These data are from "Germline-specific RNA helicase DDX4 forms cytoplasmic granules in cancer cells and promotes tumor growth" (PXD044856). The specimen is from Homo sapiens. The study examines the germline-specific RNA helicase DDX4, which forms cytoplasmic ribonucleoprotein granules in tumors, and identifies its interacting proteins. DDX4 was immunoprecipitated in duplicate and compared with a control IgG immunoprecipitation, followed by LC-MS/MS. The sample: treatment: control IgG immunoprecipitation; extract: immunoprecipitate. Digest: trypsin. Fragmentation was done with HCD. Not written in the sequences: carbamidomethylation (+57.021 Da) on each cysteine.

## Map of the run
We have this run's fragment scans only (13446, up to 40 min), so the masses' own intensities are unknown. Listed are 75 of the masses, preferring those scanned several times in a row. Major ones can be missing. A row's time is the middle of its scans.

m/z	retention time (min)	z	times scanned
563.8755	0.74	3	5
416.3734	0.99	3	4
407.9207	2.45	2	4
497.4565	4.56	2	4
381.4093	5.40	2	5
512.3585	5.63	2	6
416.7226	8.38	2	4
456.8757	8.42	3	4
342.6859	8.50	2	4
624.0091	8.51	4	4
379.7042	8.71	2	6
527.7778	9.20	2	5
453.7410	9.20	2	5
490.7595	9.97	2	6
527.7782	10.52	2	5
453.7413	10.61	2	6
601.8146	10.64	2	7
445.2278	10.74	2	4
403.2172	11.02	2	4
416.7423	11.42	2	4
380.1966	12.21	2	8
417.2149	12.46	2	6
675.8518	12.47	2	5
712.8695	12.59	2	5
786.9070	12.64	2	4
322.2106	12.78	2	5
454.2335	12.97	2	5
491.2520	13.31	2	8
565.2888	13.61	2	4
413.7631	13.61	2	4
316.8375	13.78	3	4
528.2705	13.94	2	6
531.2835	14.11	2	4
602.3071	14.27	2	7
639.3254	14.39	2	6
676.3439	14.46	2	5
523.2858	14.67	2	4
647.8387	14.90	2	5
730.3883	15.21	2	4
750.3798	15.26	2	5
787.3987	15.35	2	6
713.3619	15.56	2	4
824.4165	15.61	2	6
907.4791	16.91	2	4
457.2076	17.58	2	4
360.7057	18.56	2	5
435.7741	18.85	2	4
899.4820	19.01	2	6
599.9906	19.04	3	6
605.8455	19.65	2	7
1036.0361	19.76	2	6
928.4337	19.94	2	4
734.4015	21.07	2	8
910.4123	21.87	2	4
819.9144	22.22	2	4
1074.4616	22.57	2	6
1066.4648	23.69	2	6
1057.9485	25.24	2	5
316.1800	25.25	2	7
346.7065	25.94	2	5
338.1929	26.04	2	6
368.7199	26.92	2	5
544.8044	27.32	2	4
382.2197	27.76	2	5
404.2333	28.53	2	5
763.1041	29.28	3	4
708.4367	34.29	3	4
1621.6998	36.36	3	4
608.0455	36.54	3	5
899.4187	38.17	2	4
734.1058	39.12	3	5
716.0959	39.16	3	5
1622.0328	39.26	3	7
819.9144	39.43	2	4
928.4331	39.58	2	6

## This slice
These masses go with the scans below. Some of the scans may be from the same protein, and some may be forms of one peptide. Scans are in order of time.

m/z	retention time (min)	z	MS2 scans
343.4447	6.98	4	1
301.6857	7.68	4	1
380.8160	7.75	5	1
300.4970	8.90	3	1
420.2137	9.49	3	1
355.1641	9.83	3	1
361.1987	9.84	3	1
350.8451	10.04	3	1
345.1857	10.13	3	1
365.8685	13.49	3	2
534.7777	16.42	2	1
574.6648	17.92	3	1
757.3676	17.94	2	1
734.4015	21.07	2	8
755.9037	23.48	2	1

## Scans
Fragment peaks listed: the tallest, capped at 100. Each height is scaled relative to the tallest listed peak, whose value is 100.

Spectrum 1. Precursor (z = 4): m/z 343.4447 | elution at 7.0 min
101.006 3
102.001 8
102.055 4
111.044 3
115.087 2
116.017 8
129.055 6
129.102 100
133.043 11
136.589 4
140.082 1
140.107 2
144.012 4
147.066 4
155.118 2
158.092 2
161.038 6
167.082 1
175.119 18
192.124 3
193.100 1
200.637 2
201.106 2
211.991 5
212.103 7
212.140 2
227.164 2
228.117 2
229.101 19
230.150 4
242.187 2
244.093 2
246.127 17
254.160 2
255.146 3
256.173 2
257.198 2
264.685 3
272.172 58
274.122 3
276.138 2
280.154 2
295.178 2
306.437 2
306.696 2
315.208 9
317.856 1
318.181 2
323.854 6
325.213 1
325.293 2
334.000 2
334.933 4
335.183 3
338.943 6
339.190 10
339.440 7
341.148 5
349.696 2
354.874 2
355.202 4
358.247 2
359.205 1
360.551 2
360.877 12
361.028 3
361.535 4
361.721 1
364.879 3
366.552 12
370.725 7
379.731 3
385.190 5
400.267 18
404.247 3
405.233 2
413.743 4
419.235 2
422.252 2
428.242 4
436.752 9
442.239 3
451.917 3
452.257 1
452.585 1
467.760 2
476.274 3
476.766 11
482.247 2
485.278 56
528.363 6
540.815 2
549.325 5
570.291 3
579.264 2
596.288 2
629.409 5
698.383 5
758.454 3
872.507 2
Shortlist:
- CIKPNETKKPR [99%]
Protein: Unconventional myosin-Ie (MYO1E, Q12965)
Peaks accounted for: 102.06 = imm E, 133.04 = a1, 136.59 = y2^2, 158.09 = y1-NH3, 175.12 = y1, 192.12 = y3-NH3^2, 193.10 = b3-NH3^2, 200.64 = y3^2, 212.10 = PN internal, 212.14 = TK-H2O internal, 230.15 = TK internal, 242.19 = IK internal, 244.09 = NE internal, 246.13 = a2, 254.16 = y2-H2O, 255.15 = y2-NH3, 256.17 = y4-NH3^2, 257.20 = KK internal, 264.69 = y4^2, 272.17 = y2, 274.12 = b2, 306.70 = y5-NH3^2, 315.21 = y5^2, 323.85 = y8^3, 338.94 = parent-H2O^4, 339.19 = parent-NH3^4, 339.44 = parent-NH3^4 13C, 341.15 = PNE internal, 358.25 = TKK internal, 366.55 = y9^3, 370.73 = y6-H2O^2, 379.73 = y6^2, 385.19 = b3-NH3, 400.27 = y3, 404.25 = y10^3, 428.24 = y7-NH3^2, 436.75 = y7^2, 476.27 = y8-H2O^2, 476.77 = y8-NH3^2, 482.25 = b4-NH3, 485.28 = y8^2, 528.36 = y4, 540.82 = y9-NH3^2, 549.33 = y9^2, 570.29 = PNETK internal, 596.29 = b5-NH3, 629.41 = y5, 698.38 = PNETKK internal, 758.45 = y6

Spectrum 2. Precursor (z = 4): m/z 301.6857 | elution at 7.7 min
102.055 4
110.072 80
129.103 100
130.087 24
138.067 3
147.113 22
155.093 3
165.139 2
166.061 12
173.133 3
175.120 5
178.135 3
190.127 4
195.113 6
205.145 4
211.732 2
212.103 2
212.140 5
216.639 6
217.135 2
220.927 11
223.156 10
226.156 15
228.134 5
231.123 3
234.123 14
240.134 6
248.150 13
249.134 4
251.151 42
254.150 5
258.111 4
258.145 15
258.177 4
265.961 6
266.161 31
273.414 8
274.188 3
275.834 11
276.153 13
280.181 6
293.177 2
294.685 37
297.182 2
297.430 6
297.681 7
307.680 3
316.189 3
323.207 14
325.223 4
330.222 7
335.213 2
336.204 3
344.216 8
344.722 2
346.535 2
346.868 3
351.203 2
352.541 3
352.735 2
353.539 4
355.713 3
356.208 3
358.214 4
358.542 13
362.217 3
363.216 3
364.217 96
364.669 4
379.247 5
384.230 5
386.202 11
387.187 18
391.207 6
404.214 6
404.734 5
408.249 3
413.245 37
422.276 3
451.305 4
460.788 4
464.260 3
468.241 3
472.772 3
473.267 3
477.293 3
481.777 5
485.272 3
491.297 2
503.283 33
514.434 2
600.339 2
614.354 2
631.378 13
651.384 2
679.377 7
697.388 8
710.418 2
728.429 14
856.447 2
Shortlist:
- LHKPPKVQEK [99%]
Protein: Alpha-actinin-1 (ACTN1, P12814)
Peaks accounted for: 102.06 = imm E, 110.07 = imm H, 129.10 = y1-H2O, 130.09 = y1-NH3, 147.11 = y1, 190.13 = b3^2, 195.11 = PP internal, 223.16 = a2, 226.16 = KP internal, 228.13 = VQ internal, 251.15 = b2, 258.11 = QE internal, 258.15 = y2-H2O, 266.16 = HK internal, 273.41 = y9^4, 275.83 = y7^3, 276.15 = y2, 297.18 = parent-H2O^4, 297.43 = parent-NH3^4, 297.68 = parent-NH3^4 13C, 307.68 = y5-NH3^2, 316.19 = y5^2, 323.21 = KPP internal, 325.22 = PKV internal, 355.71 = y6-H2O^2, 356.21 = y6-NH3^2, 362.22 = b3-NH3, 363.22 = HKP internal, 364.22 = y9^3, 379.25 = b3, 386.20 = y3-H2O, 387.19 = y3-NH3, 404.21 = y3, 404.73 = y7-NH3^2, 413.25 = y7^2, 422.28 = PPKV internal, 451.31 = KPPK internal, 477.29 = y8^2, 485.27 = y4-H2O, 503.28 = y4, 614.35 = y5-NH3, 631.38 = y5, 679.38 = PPKVQE internal, 710.42 = y6-H2O, 728.43 = y6

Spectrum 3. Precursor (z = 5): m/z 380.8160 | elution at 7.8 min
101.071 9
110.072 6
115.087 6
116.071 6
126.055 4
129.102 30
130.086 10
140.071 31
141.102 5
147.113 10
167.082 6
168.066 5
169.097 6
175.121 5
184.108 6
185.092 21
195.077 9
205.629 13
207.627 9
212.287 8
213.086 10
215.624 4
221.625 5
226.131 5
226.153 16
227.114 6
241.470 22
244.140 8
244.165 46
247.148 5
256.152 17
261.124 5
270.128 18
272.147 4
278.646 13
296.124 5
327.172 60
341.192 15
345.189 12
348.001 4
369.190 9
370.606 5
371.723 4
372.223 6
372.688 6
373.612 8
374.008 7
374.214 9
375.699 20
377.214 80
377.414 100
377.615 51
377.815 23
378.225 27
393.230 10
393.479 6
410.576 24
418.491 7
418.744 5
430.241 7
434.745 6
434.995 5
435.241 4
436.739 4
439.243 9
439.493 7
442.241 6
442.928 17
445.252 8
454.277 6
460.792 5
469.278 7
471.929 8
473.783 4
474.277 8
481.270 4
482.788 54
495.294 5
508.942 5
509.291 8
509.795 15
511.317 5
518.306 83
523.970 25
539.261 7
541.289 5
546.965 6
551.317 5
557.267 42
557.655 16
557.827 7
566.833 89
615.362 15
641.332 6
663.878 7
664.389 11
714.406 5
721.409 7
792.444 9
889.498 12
Shortlist:
- QTTSRPPPAGGRPKPQPK [99%]
Protein: Unconventional myosin-Ie (MYO1E, Q12965)
Peaks accounted for: 101.07 = a1, 129.10 = y1-H2O, 130.09 = y1-NH3, 141.10 = PA-CO internal, 147.11 = y1, 169.10 = PA internal, 213.09 = b2-NH3, 226.13 = SR-H2O internal, 226.15 = y2-H2O, 244.14 = SR internal, 244.17 = y2, 278.65 = b5-H2O^2, 327.17 = b6-H2O^2, 341.19 = SRP internal, 345.19 = TSR internal, 372.22 = y3, 375.70 = b7-H2O^2, 377.21 = parent-H2O^5, 377.41 = parent-NH3^5, 377.62 = parent-NH3^5 13C, 377.82 = parent-NH3^5 13C2, 378.23 = y11^3, 410.58 = y12^3, 435.24 = b13^3, 439.24 = PAGGR internal, 442.24 = TSRP internal, 442.93 = y13^3, 454.28 = y8^2, 469.28 = y4, 474.28 = y9-NH3^2, 482.79 = y9^2, 509.80 = y10-NH3^2, 518.31 = y10^2, 523.97 = y15^3, 557.27 = b5-NH3, 557.66 = y16^3, 566.83 = y11^2, 615.36 = y12^2, 663.88 = y13^2

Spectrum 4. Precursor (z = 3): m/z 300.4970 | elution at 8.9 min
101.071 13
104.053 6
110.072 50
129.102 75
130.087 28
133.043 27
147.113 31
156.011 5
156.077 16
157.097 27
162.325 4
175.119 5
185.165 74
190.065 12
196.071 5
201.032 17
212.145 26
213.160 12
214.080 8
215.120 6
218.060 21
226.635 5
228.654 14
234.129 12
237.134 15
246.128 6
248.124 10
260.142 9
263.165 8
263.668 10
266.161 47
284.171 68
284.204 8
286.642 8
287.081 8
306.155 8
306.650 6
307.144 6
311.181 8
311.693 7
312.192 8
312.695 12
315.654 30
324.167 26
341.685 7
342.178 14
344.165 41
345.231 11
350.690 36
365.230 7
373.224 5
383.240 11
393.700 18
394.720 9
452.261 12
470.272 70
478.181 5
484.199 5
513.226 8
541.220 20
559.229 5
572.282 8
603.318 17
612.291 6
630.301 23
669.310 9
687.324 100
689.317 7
Shortlist:
- IVGCSVHK [99%]
Protein: Heterogeneous nuclear ribonucleoproteins C1/C2 (HNRNPC, P07910) (or a close relative)
Peaks accounted for: 110.07 = imm H, 129.10 = y1-H2O, 130.09 = y1-NH3, 133.04 = imm C(cam), 147.11 = y1, 157.10 = VG internal, 185.17 = a2, 190.07 = GC-CO internal, 213.16 = b2, 218.06 = GC internal, 226.64 = y4-H2O^2, 237.13 = VH internal, 266.16 = y2-H2O, 284.17 = y2, 306.16 = SVH-H2O internal, 306.65 = y5-H2O^2, 307.14 = y5-NH3^2, 315.65 = y5^2, 324.17 = SVH internal, 344.17 = y6^2, 365.23 = y3-H2O, 383.24 = y3, 393.70 = y7^2, 452.26 = y4-H2O, 470.27 = y4, 484.20 = CSVH internal, 612.29 = y5-H2O, 630.30 = y5, 669.31 = y6-H2O, 687.32 = y6

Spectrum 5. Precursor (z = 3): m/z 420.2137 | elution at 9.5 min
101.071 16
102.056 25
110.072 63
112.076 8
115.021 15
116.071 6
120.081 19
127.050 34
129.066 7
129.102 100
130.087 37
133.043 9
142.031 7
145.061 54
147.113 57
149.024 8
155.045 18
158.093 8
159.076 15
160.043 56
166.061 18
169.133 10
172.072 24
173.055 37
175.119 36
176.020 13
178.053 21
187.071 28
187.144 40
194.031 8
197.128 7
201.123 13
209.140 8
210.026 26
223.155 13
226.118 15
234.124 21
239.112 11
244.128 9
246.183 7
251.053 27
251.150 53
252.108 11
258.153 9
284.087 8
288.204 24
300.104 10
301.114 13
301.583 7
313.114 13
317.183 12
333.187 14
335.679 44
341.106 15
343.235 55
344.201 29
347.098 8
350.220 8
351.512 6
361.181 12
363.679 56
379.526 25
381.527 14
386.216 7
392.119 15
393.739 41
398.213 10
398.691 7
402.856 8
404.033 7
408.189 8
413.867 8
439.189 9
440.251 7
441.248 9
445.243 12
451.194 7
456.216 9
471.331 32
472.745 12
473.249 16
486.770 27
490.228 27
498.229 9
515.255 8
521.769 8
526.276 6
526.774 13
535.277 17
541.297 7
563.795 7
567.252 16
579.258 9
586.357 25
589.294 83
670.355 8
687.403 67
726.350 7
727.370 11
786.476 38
Shortlist:
- DGNGEVTDKPVK [99%]
Protein: Desmoglein-2 (DSG2, Q14126)
Peaks accounted for: 102.06 = imm E, 129.10 = y1-H2O, 130.09 = y1-NH3, 145.06 = a2, 147.11 = y1, 155.05 = b2-H2O, 173.06 = b2, 246.18 = y2, 301.11 = NGE internal, 343.24 = y3, 344.20 = y6^2, 393.74 = y7^2, 440.25 = DKPV internal, 471.33 = y4, 486.77 = y9^2, 498.23 = b10-H2O^2, 535.28 = y10-NH3^2, 563.80 = y11-NH3^2, 586.36 = y5, 687.40 = y6, 786.48 = y7

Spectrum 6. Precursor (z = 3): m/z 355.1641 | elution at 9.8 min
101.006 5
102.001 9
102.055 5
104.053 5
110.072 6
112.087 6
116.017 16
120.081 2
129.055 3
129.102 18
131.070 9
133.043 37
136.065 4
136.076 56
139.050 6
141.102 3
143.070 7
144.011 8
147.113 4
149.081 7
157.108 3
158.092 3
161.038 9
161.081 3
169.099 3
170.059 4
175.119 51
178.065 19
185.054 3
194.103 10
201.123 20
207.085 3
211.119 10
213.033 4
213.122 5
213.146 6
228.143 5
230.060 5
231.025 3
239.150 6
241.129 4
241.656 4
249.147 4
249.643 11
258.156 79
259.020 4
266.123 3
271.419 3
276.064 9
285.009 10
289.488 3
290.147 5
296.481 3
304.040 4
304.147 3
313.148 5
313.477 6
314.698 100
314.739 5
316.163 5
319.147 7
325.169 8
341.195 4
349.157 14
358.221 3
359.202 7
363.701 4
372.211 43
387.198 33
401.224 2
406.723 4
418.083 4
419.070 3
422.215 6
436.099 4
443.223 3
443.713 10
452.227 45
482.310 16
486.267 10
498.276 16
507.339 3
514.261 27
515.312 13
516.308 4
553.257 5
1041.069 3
Shortlist:
- CCDIPSRR [99%]
Protein: Collagen alpha-1(XII) chain (COL12A1, Q99715)
Peaks accounted for: 112.09 = imm R-NH3, 133.04 = a1, 157.11 = y1-H2O, 158.09 = y1-NH3, 175.12 = y1, 249.64 = y4-NH3^2, 258.16 = y4^2, 276.06 = CD internal, 314.70 = y5^2, 341.20 = PSR internal, 349.16 = parent-H2O^3, 363.70 = y6-NH3^2, 372.21 = y6^2, 401.22 = y3-NH3, 418.08 = b3-H2O, 436.10 = b3, 443.22 = y7-H2O^2, 443.71 = y7-NH3^2, 452.23 = y7^2, 498.28 = y4-NH3

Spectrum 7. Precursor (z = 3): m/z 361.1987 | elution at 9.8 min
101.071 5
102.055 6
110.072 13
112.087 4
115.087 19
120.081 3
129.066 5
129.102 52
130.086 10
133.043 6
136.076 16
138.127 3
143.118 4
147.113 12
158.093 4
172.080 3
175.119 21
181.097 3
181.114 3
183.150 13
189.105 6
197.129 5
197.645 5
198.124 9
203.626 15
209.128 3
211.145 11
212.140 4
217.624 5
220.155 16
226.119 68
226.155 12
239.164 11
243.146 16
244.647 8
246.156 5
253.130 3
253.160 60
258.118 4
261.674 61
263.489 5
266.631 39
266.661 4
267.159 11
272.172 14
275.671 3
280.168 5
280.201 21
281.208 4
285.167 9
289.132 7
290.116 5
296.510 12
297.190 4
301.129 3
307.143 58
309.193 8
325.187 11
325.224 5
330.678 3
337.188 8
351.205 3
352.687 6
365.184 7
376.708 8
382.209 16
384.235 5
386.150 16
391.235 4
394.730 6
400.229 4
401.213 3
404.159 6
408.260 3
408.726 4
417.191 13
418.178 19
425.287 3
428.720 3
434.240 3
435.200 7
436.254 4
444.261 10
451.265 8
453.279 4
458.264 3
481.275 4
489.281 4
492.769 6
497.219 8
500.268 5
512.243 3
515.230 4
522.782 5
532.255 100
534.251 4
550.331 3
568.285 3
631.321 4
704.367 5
Shortlist:
- PKPQVPQCK [99%]
Protein: Unconventional myosin-Ie (MYO1E, Q12965)
Peaks accounted for: 101.07 = imm Q, 129.10 = y1-H2O, 130.09 = y1-NH3, 133.04 = imm C(cam), 147.11 = y1, 209.13 = b2-NH3, 217.62 = b4-NH3^2, 226.16 = b2, 258.12 = y4-NH3^2, 266.63 = y4^2, 267.16 = b5-NH3^2, 275.67 = b5^2, 289.13 = y2-H2O, 290.12 = y2-NH3, 307.14 = y2, 325.19 = PQV internal, 386.15 = PQC internal, 417.19 = y3-H2O, 418.18 = y3-NH3, 428.72 = y7^2, 434.24 = b4-NH3, 435.20 = y3, 451.27 = b4, 453.28 = KPQV internal, 492.77 = y8^2, 515.23 = y4-NH3, 532.26 = y4, 550.33 = b5, 631.32 = y5

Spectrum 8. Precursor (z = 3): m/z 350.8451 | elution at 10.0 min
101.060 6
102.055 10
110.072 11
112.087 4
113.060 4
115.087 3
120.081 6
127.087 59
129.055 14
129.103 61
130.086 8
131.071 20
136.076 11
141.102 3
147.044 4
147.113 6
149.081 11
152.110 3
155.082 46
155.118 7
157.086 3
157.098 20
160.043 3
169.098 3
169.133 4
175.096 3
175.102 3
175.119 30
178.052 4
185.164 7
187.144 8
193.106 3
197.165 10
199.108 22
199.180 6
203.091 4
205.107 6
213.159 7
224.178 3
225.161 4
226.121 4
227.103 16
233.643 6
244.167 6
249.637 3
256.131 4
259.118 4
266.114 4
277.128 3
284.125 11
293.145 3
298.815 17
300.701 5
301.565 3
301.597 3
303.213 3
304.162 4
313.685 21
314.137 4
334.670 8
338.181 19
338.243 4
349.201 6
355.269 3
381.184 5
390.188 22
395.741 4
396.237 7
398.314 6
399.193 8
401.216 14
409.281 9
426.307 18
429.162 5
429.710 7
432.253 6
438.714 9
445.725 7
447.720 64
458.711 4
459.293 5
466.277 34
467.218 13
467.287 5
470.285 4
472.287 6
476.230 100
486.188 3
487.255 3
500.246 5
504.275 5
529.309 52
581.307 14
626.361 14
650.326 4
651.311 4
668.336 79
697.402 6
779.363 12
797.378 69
Shortlist: none found

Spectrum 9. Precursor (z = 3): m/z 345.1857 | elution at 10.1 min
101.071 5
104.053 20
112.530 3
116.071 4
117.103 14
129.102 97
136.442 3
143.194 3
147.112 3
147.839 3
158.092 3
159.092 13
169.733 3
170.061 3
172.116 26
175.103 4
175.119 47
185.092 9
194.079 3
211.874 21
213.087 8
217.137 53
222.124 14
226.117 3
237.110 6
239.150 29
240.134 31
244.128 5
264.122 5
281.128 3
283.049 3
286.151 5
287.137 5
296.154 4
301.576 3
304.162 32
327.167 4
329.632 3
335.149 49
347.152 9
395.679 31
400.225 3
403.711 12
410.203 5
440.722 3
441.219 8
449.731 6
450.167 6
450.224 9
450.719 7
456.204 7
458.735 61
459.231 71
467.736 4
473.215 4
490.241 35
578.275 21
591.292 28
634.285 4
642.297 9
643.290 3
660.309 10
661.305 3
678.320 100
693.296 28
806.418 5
Shortlist:
- VQKSTWER [99%]
Peaks accounted for: 101.07 = imm Q, 158.09 = y1-NH3, 159.09 = imm W, 175.12 = y1, 237.11 = y3-NH3^2, 286.15 = y2-H2O, 287.14 = y2-NH3, 304.16 = y2, 403.71 = y6^2, 458.74 = y7-H2O^2, 459.23 = y7-NH3^2, 467.74 = y7^2, 473.22 = y3-NH3, 490.24 = y3, 591.29 = y4, 660.31 = y5-H2O, 678.32 = y5, 806.42 = y6

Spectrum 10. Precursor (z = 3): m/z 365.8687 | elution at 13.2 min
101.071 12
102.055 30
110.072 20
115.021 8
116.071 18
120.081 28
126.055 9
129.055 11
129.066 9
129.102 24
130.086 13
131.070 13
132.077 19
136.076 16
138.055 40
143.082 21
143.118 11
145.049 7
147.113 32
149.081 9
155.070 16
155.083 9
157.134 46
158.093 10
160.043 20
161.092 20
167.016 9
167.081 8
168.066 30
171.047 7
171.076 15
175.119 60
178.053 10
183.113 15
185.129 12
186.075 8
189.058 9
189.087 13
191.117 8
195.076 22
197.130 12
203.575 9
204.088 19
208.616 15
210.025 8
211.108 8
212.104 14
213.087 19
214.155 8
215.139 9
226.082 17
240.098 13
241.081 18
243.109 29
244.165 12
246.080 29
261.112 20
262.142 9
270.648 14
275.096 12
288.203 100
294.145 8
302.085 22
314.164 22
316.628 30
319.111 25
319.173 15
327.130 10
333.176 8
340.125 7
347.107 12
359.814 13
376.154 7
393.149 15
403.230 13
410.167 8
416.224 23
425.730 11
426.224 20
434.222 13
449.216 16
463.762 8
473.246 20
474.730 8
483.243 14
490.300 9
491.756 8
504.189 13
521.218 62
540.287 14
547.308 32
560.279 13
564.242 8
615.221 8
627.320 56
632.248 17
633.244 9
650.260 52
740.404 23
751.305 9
Shortlist:
- LNQISHDIR [99%]
Protein: Arachidonate 12-lipoxygenase, 12R-type (ALOX12B, O75342)
Peaks accounted for: 101.07 = imm Q, 110.07 = imm H, 158.09 = y1-NH3, 175.12 = y1, 211.11 = b2-NH3, 270.65 = y4^2, 288.20 = y2, 314.16 = y5^2, 340.13 = SHD internal, 403.23 = y3, 425.73 = y7-H2O^2, 426.22 = y7-NH3^2, 483.24 = y8-NH3^2, 491.76 = y8^2, 540.29 = y4, 627.32 = y5, 740.40 = y6

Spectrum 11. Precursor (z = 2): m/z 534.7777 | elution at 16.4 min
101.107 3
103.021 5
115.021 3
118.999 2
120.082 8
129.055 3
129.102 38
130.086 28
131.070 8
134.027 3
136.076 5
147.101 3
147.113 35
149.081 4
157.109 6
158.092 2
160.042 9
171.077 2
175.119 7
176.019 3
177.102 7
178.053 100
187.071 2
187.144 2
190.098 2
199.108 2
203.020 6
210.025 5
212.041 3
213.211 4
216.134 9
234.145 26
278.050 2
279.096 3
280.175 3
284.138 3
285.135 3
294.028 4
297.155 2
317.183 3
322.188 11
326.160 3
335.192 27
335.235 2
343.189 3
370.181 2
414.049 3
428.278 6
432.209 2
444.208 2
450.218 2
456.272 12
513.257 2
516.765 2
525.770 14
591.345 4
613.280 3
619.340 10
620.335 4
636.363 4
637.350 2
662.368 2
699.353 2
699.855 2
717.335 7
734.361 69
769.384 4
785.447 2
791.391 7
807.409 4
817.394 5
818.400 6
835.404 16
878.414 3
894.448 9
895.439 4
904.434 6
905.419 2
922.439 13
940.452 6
Shortlist:
- RWIYDTSK [99%]
Peaks accounted for: 101.11 = imm K, 129.10 = y1-H2O, 130.09 = y1-NH3, 136.08 = imm Y, 147.11 = y1, 216.13 = y2-H2O, 234.15 = y2, 279.10 = YD internal, 317.18 = y3-H2O, 326.16 = b2-NH3, 335.19 = y3, 343.19 = b2, 428.28 = a3, 432.21 = y4-H2O, 450.22 = y4, 456.27 = b3, 525.77 = parent-H2O^2, 591.35 = a4, 613.28 = y5, 619.34 = b4, 717.34 = b5-NH3, 734.36 = b5, 817.39 = b6-H2O, 835.40 = b6, 894.45 = y7-H2O, 904.43 = b7-H2O, 905.42 = b7-NH3, 922.44 = b7

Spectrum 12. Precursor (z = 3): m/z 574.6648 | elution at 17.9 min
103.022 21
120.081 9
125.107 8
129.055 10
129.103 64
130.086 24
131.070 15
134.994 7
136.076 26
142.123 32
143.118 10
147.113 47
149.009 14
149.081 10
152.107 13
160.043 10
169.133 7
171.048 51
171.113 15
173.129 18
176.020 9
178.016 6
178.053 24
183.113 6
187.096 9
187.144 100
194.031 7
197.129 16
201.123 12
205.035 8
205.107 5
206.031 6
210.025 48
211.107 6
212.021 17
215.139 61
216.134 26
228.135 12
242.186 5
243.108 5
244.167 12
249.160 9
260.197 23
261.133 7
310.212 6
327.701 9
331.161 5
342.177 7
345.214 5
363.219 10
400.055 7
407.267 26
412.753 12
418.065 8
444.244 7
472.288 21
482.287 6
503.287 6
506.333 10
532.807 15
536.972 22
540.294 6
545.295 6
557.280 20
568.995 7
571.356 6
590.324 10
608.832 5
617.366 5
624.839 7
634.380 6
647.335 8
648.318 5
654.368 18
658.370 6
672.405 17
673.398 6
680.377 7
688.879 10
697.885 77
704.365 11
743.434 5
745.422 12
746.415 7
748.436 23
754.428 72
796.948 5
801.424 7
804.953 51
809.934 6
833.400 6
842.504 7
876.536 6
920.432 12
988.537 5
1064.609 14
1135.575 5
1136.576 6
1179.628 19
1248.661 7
Shortlist:
- LTITKDNSKSQVFLK [99%]
Peaks accounted for: 120.08 = imm F, 129.10 = y1-H2O, 130.09 = y1-NH3, 147.11 = y1, 187.14 = a2, 197.13 = b2-H2O, 215.14 = b2, 242.19 = y2-H2O, 260.20 = y2, 310.21 = b3-H2O, 407.27 = y3, 503.29 = y13^3, 506.33 = y4, 536.97 = y14^3, 569.00 = parent-NH3^3, 608.83 = b11^2, 617.37 = y5-NH3, 658.37 = b12^2, 688.88 = y12-H2O^2, 697.89 = y12^2, 745.42 = y13-H2O^2, 754.43 = y13^2, 804.95 = y14^2

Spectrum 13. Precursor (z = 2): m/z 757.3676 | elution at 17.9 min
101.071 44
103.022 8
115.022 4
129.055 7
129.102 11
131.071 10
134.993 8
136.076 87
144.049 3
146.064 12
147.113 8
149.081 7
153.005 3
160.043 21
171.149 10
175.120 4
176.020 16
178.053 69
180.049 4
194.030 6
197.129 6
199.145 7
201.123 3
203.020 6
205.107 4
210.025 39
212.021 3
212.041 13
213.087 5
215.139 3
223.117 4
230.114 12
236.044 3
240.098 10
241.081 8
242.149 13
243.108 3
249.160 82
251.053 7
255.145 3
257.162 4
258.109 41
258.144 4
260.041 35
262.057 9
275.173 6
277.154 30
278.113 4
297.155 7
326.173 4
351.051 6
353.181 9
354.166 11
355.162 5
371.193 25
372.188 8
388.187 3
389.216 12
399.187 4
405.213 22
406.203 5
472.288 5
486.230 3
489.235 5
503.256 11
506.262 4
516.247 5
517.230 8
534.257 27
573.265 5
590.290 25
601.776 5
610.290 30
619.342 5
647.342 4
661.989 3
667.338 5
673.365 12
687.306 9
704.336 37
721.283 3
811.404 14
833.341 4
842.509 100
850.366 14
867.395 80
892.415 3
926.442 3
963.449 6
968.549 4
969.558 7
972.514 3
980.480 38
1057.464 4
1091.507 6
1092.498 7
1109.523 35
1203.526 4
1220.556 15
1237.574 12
Shortlist:
- YLQEIYNSNNQK [99%]
Protein: Fibrinogen gamma chain (FGG, P02679)
Peaks accounted for: 101.07 = imm Q, 129.10 = y1-H2O, 136.08 = imm Y, 147.11 = y1, 230.11 = QE-CO internal, 240.10 = QE-H2O internal, 242.15 = LQ internal, 243.11 = NQ internal, 249.16 = a2, 257.16 = y2-H2O, 258.11 = QE internal, 258.14 = y2-NH3, 275.17 = y2, 277.15 = b2, 278.11 = YN internal, 353.18 = LQE-H2O internal, 371.19 = LQE internal, 372.19 = y3-NH3, 388.19 = b3-NH3, 389.22 = y3, 405.21 = b3, 486.23 = y4-NH3, 503.26 = y4, 506.26 = a4, 516.25 = b4-H2O, 517.23 = b4-NH3, 534.26 = b4, 573.27 = y5-NH3, 590.29 = y5, 610.29 = y10-H2O^2, 619.34 = a5, 647.34 = b5, 687.31 = y6-NH3, 704.34 = y6, 850.37 = y7-NH3, 867.40 = y7, 963.45 = y8-NH3, 980.48 = y8, 1091.51 = y9-H2O, 1092.50 = y9-NH3, 1109.52 = y9, 1220.56 = y10-NH3, 1237.57 = y10

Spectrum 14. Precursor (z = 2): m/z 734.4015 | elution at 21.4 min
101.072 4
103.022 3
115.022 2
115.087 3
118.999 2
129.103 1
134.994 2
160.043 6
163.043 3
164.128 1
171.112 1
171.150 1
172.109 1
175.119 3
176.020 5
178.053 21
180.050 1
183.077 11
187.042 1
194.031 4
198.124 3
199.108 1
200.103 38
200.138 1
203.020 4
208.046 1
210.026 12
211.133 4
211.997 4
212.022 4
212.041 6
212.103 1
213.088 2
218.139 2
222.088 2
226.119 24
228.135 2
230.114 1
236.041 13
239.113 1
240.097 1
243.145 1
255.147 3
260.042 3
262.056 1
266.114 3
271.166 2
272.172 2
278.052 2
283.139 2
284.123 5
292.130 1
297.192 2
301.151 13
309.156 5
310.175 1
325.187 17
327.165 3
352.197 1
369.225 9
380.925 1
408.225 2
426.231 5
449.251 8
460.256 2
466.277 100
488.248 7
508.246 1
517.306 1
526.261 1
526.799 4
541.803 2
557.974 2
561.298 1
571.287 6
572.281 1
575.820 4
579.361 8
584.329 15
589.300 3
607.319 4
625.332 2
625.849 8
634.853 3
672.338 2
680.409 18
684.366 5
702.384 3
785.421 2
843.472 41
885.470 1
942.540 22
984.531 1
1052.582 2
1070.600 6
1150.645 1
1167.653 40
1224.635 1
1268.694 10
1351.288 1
Shortlist:
- AQTPQVYTIPPPR [99%]
Peaks accounted for: 101.07 = imm Q, 171.11 = TP-CO internal, 172.11 = a2, 175.12 = y1, 183.08 = b2-NH3, 198.12 = PQ-CO internal, 199.11 = TP internal, 200.10 = b2, 200.14 = QV-CO internal, 212.10 = QT-H2O internal, 226.12 = PQ internal, 228.14 = QV internal, 230.11 = QT internal, 255.15 = y2-NH3, 272.17 = y2, 283.14 = b3-H2O, 284.12 = b3-NH3, 301.15 = b3, 309.16 = QTP-H2O internal, 325.19 = PQV internal, 327.17 = QTP internal, 352.20 = y3-NH3, 369.23 = y3, 449.25 = y4-NH3, 466.28 = y4, 488.25 = PQVY internal, 508.25 = b5-H2O, 526.26 = b5, 526.80 = y9-H2O^2, 575.82 = y10-NH3^2, 579.36 = y5, 584.33 = y10^2, 589.30 = PQVYT internal, 607.32 = b6-H2O, 625.33 = b6, 625.85 = y11-H2O^2, 634.85 = y11^2, 680.41 = y6, 702.38 = PQVYTI internal, 843.47 = y7, 942.54 = y8, 1052.58 = y9-H2O, 1070.60 = y9, 1167.65 = y10, 1268.69 = y11

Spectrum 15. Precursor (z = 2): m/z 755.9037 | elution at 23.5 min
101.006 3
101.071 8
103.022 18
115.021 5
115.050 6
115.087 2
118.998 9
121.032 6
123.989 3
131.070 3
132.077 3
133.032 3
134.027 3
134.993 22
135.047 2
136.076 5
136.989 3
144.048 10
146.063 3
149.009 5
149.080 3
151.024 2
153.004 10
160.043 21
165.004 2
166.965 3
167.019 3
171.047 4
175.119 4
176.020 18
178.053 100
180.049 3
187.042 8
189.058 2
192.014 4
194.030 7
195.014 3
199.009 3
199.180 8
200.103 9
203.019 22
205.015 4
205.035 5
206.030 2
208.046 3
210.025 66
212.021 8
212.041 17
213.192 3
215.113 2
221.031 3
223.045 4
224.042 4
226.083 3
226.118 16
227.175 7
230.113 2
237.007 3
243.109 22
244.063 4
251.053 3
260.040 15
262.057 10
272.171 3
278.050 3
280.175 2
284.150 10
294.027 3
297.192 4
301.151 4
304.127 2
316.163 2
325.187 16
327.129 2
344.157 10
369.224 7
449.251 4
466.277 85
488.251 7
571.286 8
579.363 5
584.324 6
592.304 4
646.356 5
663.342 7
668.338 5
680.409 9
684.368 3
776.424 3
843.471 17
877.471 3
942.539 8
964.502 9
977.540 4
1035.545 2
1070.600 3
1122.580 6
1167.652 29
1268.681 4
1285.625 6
Compared with scan 14, the neutral mass is about 43.00 Da heavier. Shared peaks include scan 14's y4, y5, y6, y7, y8, y9, y10 and y10^2. Shifted by that mass: scan 14's b2 to 243.11, b3 to 344.16, b6 to 668.34.
Shortlist:
- [+43.0058]-AQTPQVYTIPPPR [85%]
Peaks accounted for: 101.07 = imm Q, 115.05 = b1, 136.08 = imm Y, 175.12 = y1, 215.11 = a2, 226.08 = b2-NH3, 243.11 = b2, 272.17 = y2, 316.16 = a3, 325.19 = PQV internal, 327.13 = b3-NH3, 344.16 = b3, 369.22 = y3, 449.25 = y4-NH3, 466.28 = y4, 488.25 = PQVY internal, 579.36 = y5, 584.32 = y10^2, 668.34 = b6, 680.41 = y6, 843.47 = y7, 942.54 = y8, 1070.60 = y9, 1167.65 = y10

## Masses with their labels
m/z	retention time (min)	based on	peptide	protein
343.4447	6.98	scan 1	CIKPNETKKPR	MYO1E
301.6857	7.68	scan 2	LHKPPKVQEK	ACTN1
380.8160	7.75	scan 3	QTTSRPPPAGGRPKPQPK	MYO1E
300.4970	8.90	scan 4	IVGCSVHK	HNRNPC (or a close relative)
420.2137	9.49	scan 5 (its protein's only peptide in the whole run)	DGNGEVTDKPVK	DSG2 (rests on one peptide)
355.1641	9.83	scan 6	CCDIPSRR	COL12A1
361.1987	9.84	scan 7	PKPQVPQCK	MYO1E
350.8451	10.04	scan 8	not assigned	-
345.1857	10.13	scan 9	VQKSTWER	-
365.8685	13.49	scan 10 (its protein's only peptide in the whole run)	LNQISHDIR	ALOX12B (rests on one peptide)
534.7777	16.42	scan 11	RWIYDTSK	-
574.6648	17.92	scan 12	LTITKDNSKSQVFLK	-
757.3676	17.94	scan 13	YLQEIYNSNNQK	FGG
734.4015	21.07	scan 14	AQTPQVYTIPPPR	-
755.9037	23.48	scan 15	[+43.0058]-AQTPQVYTIPPPR	-

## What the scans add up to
- Scans 1, 3 and 7: 3 peptides of Unconventional myosin-Ie (MYO1E, Q12965). These scans cover residues 586-596 and 1031-1057 of its 1108 residues.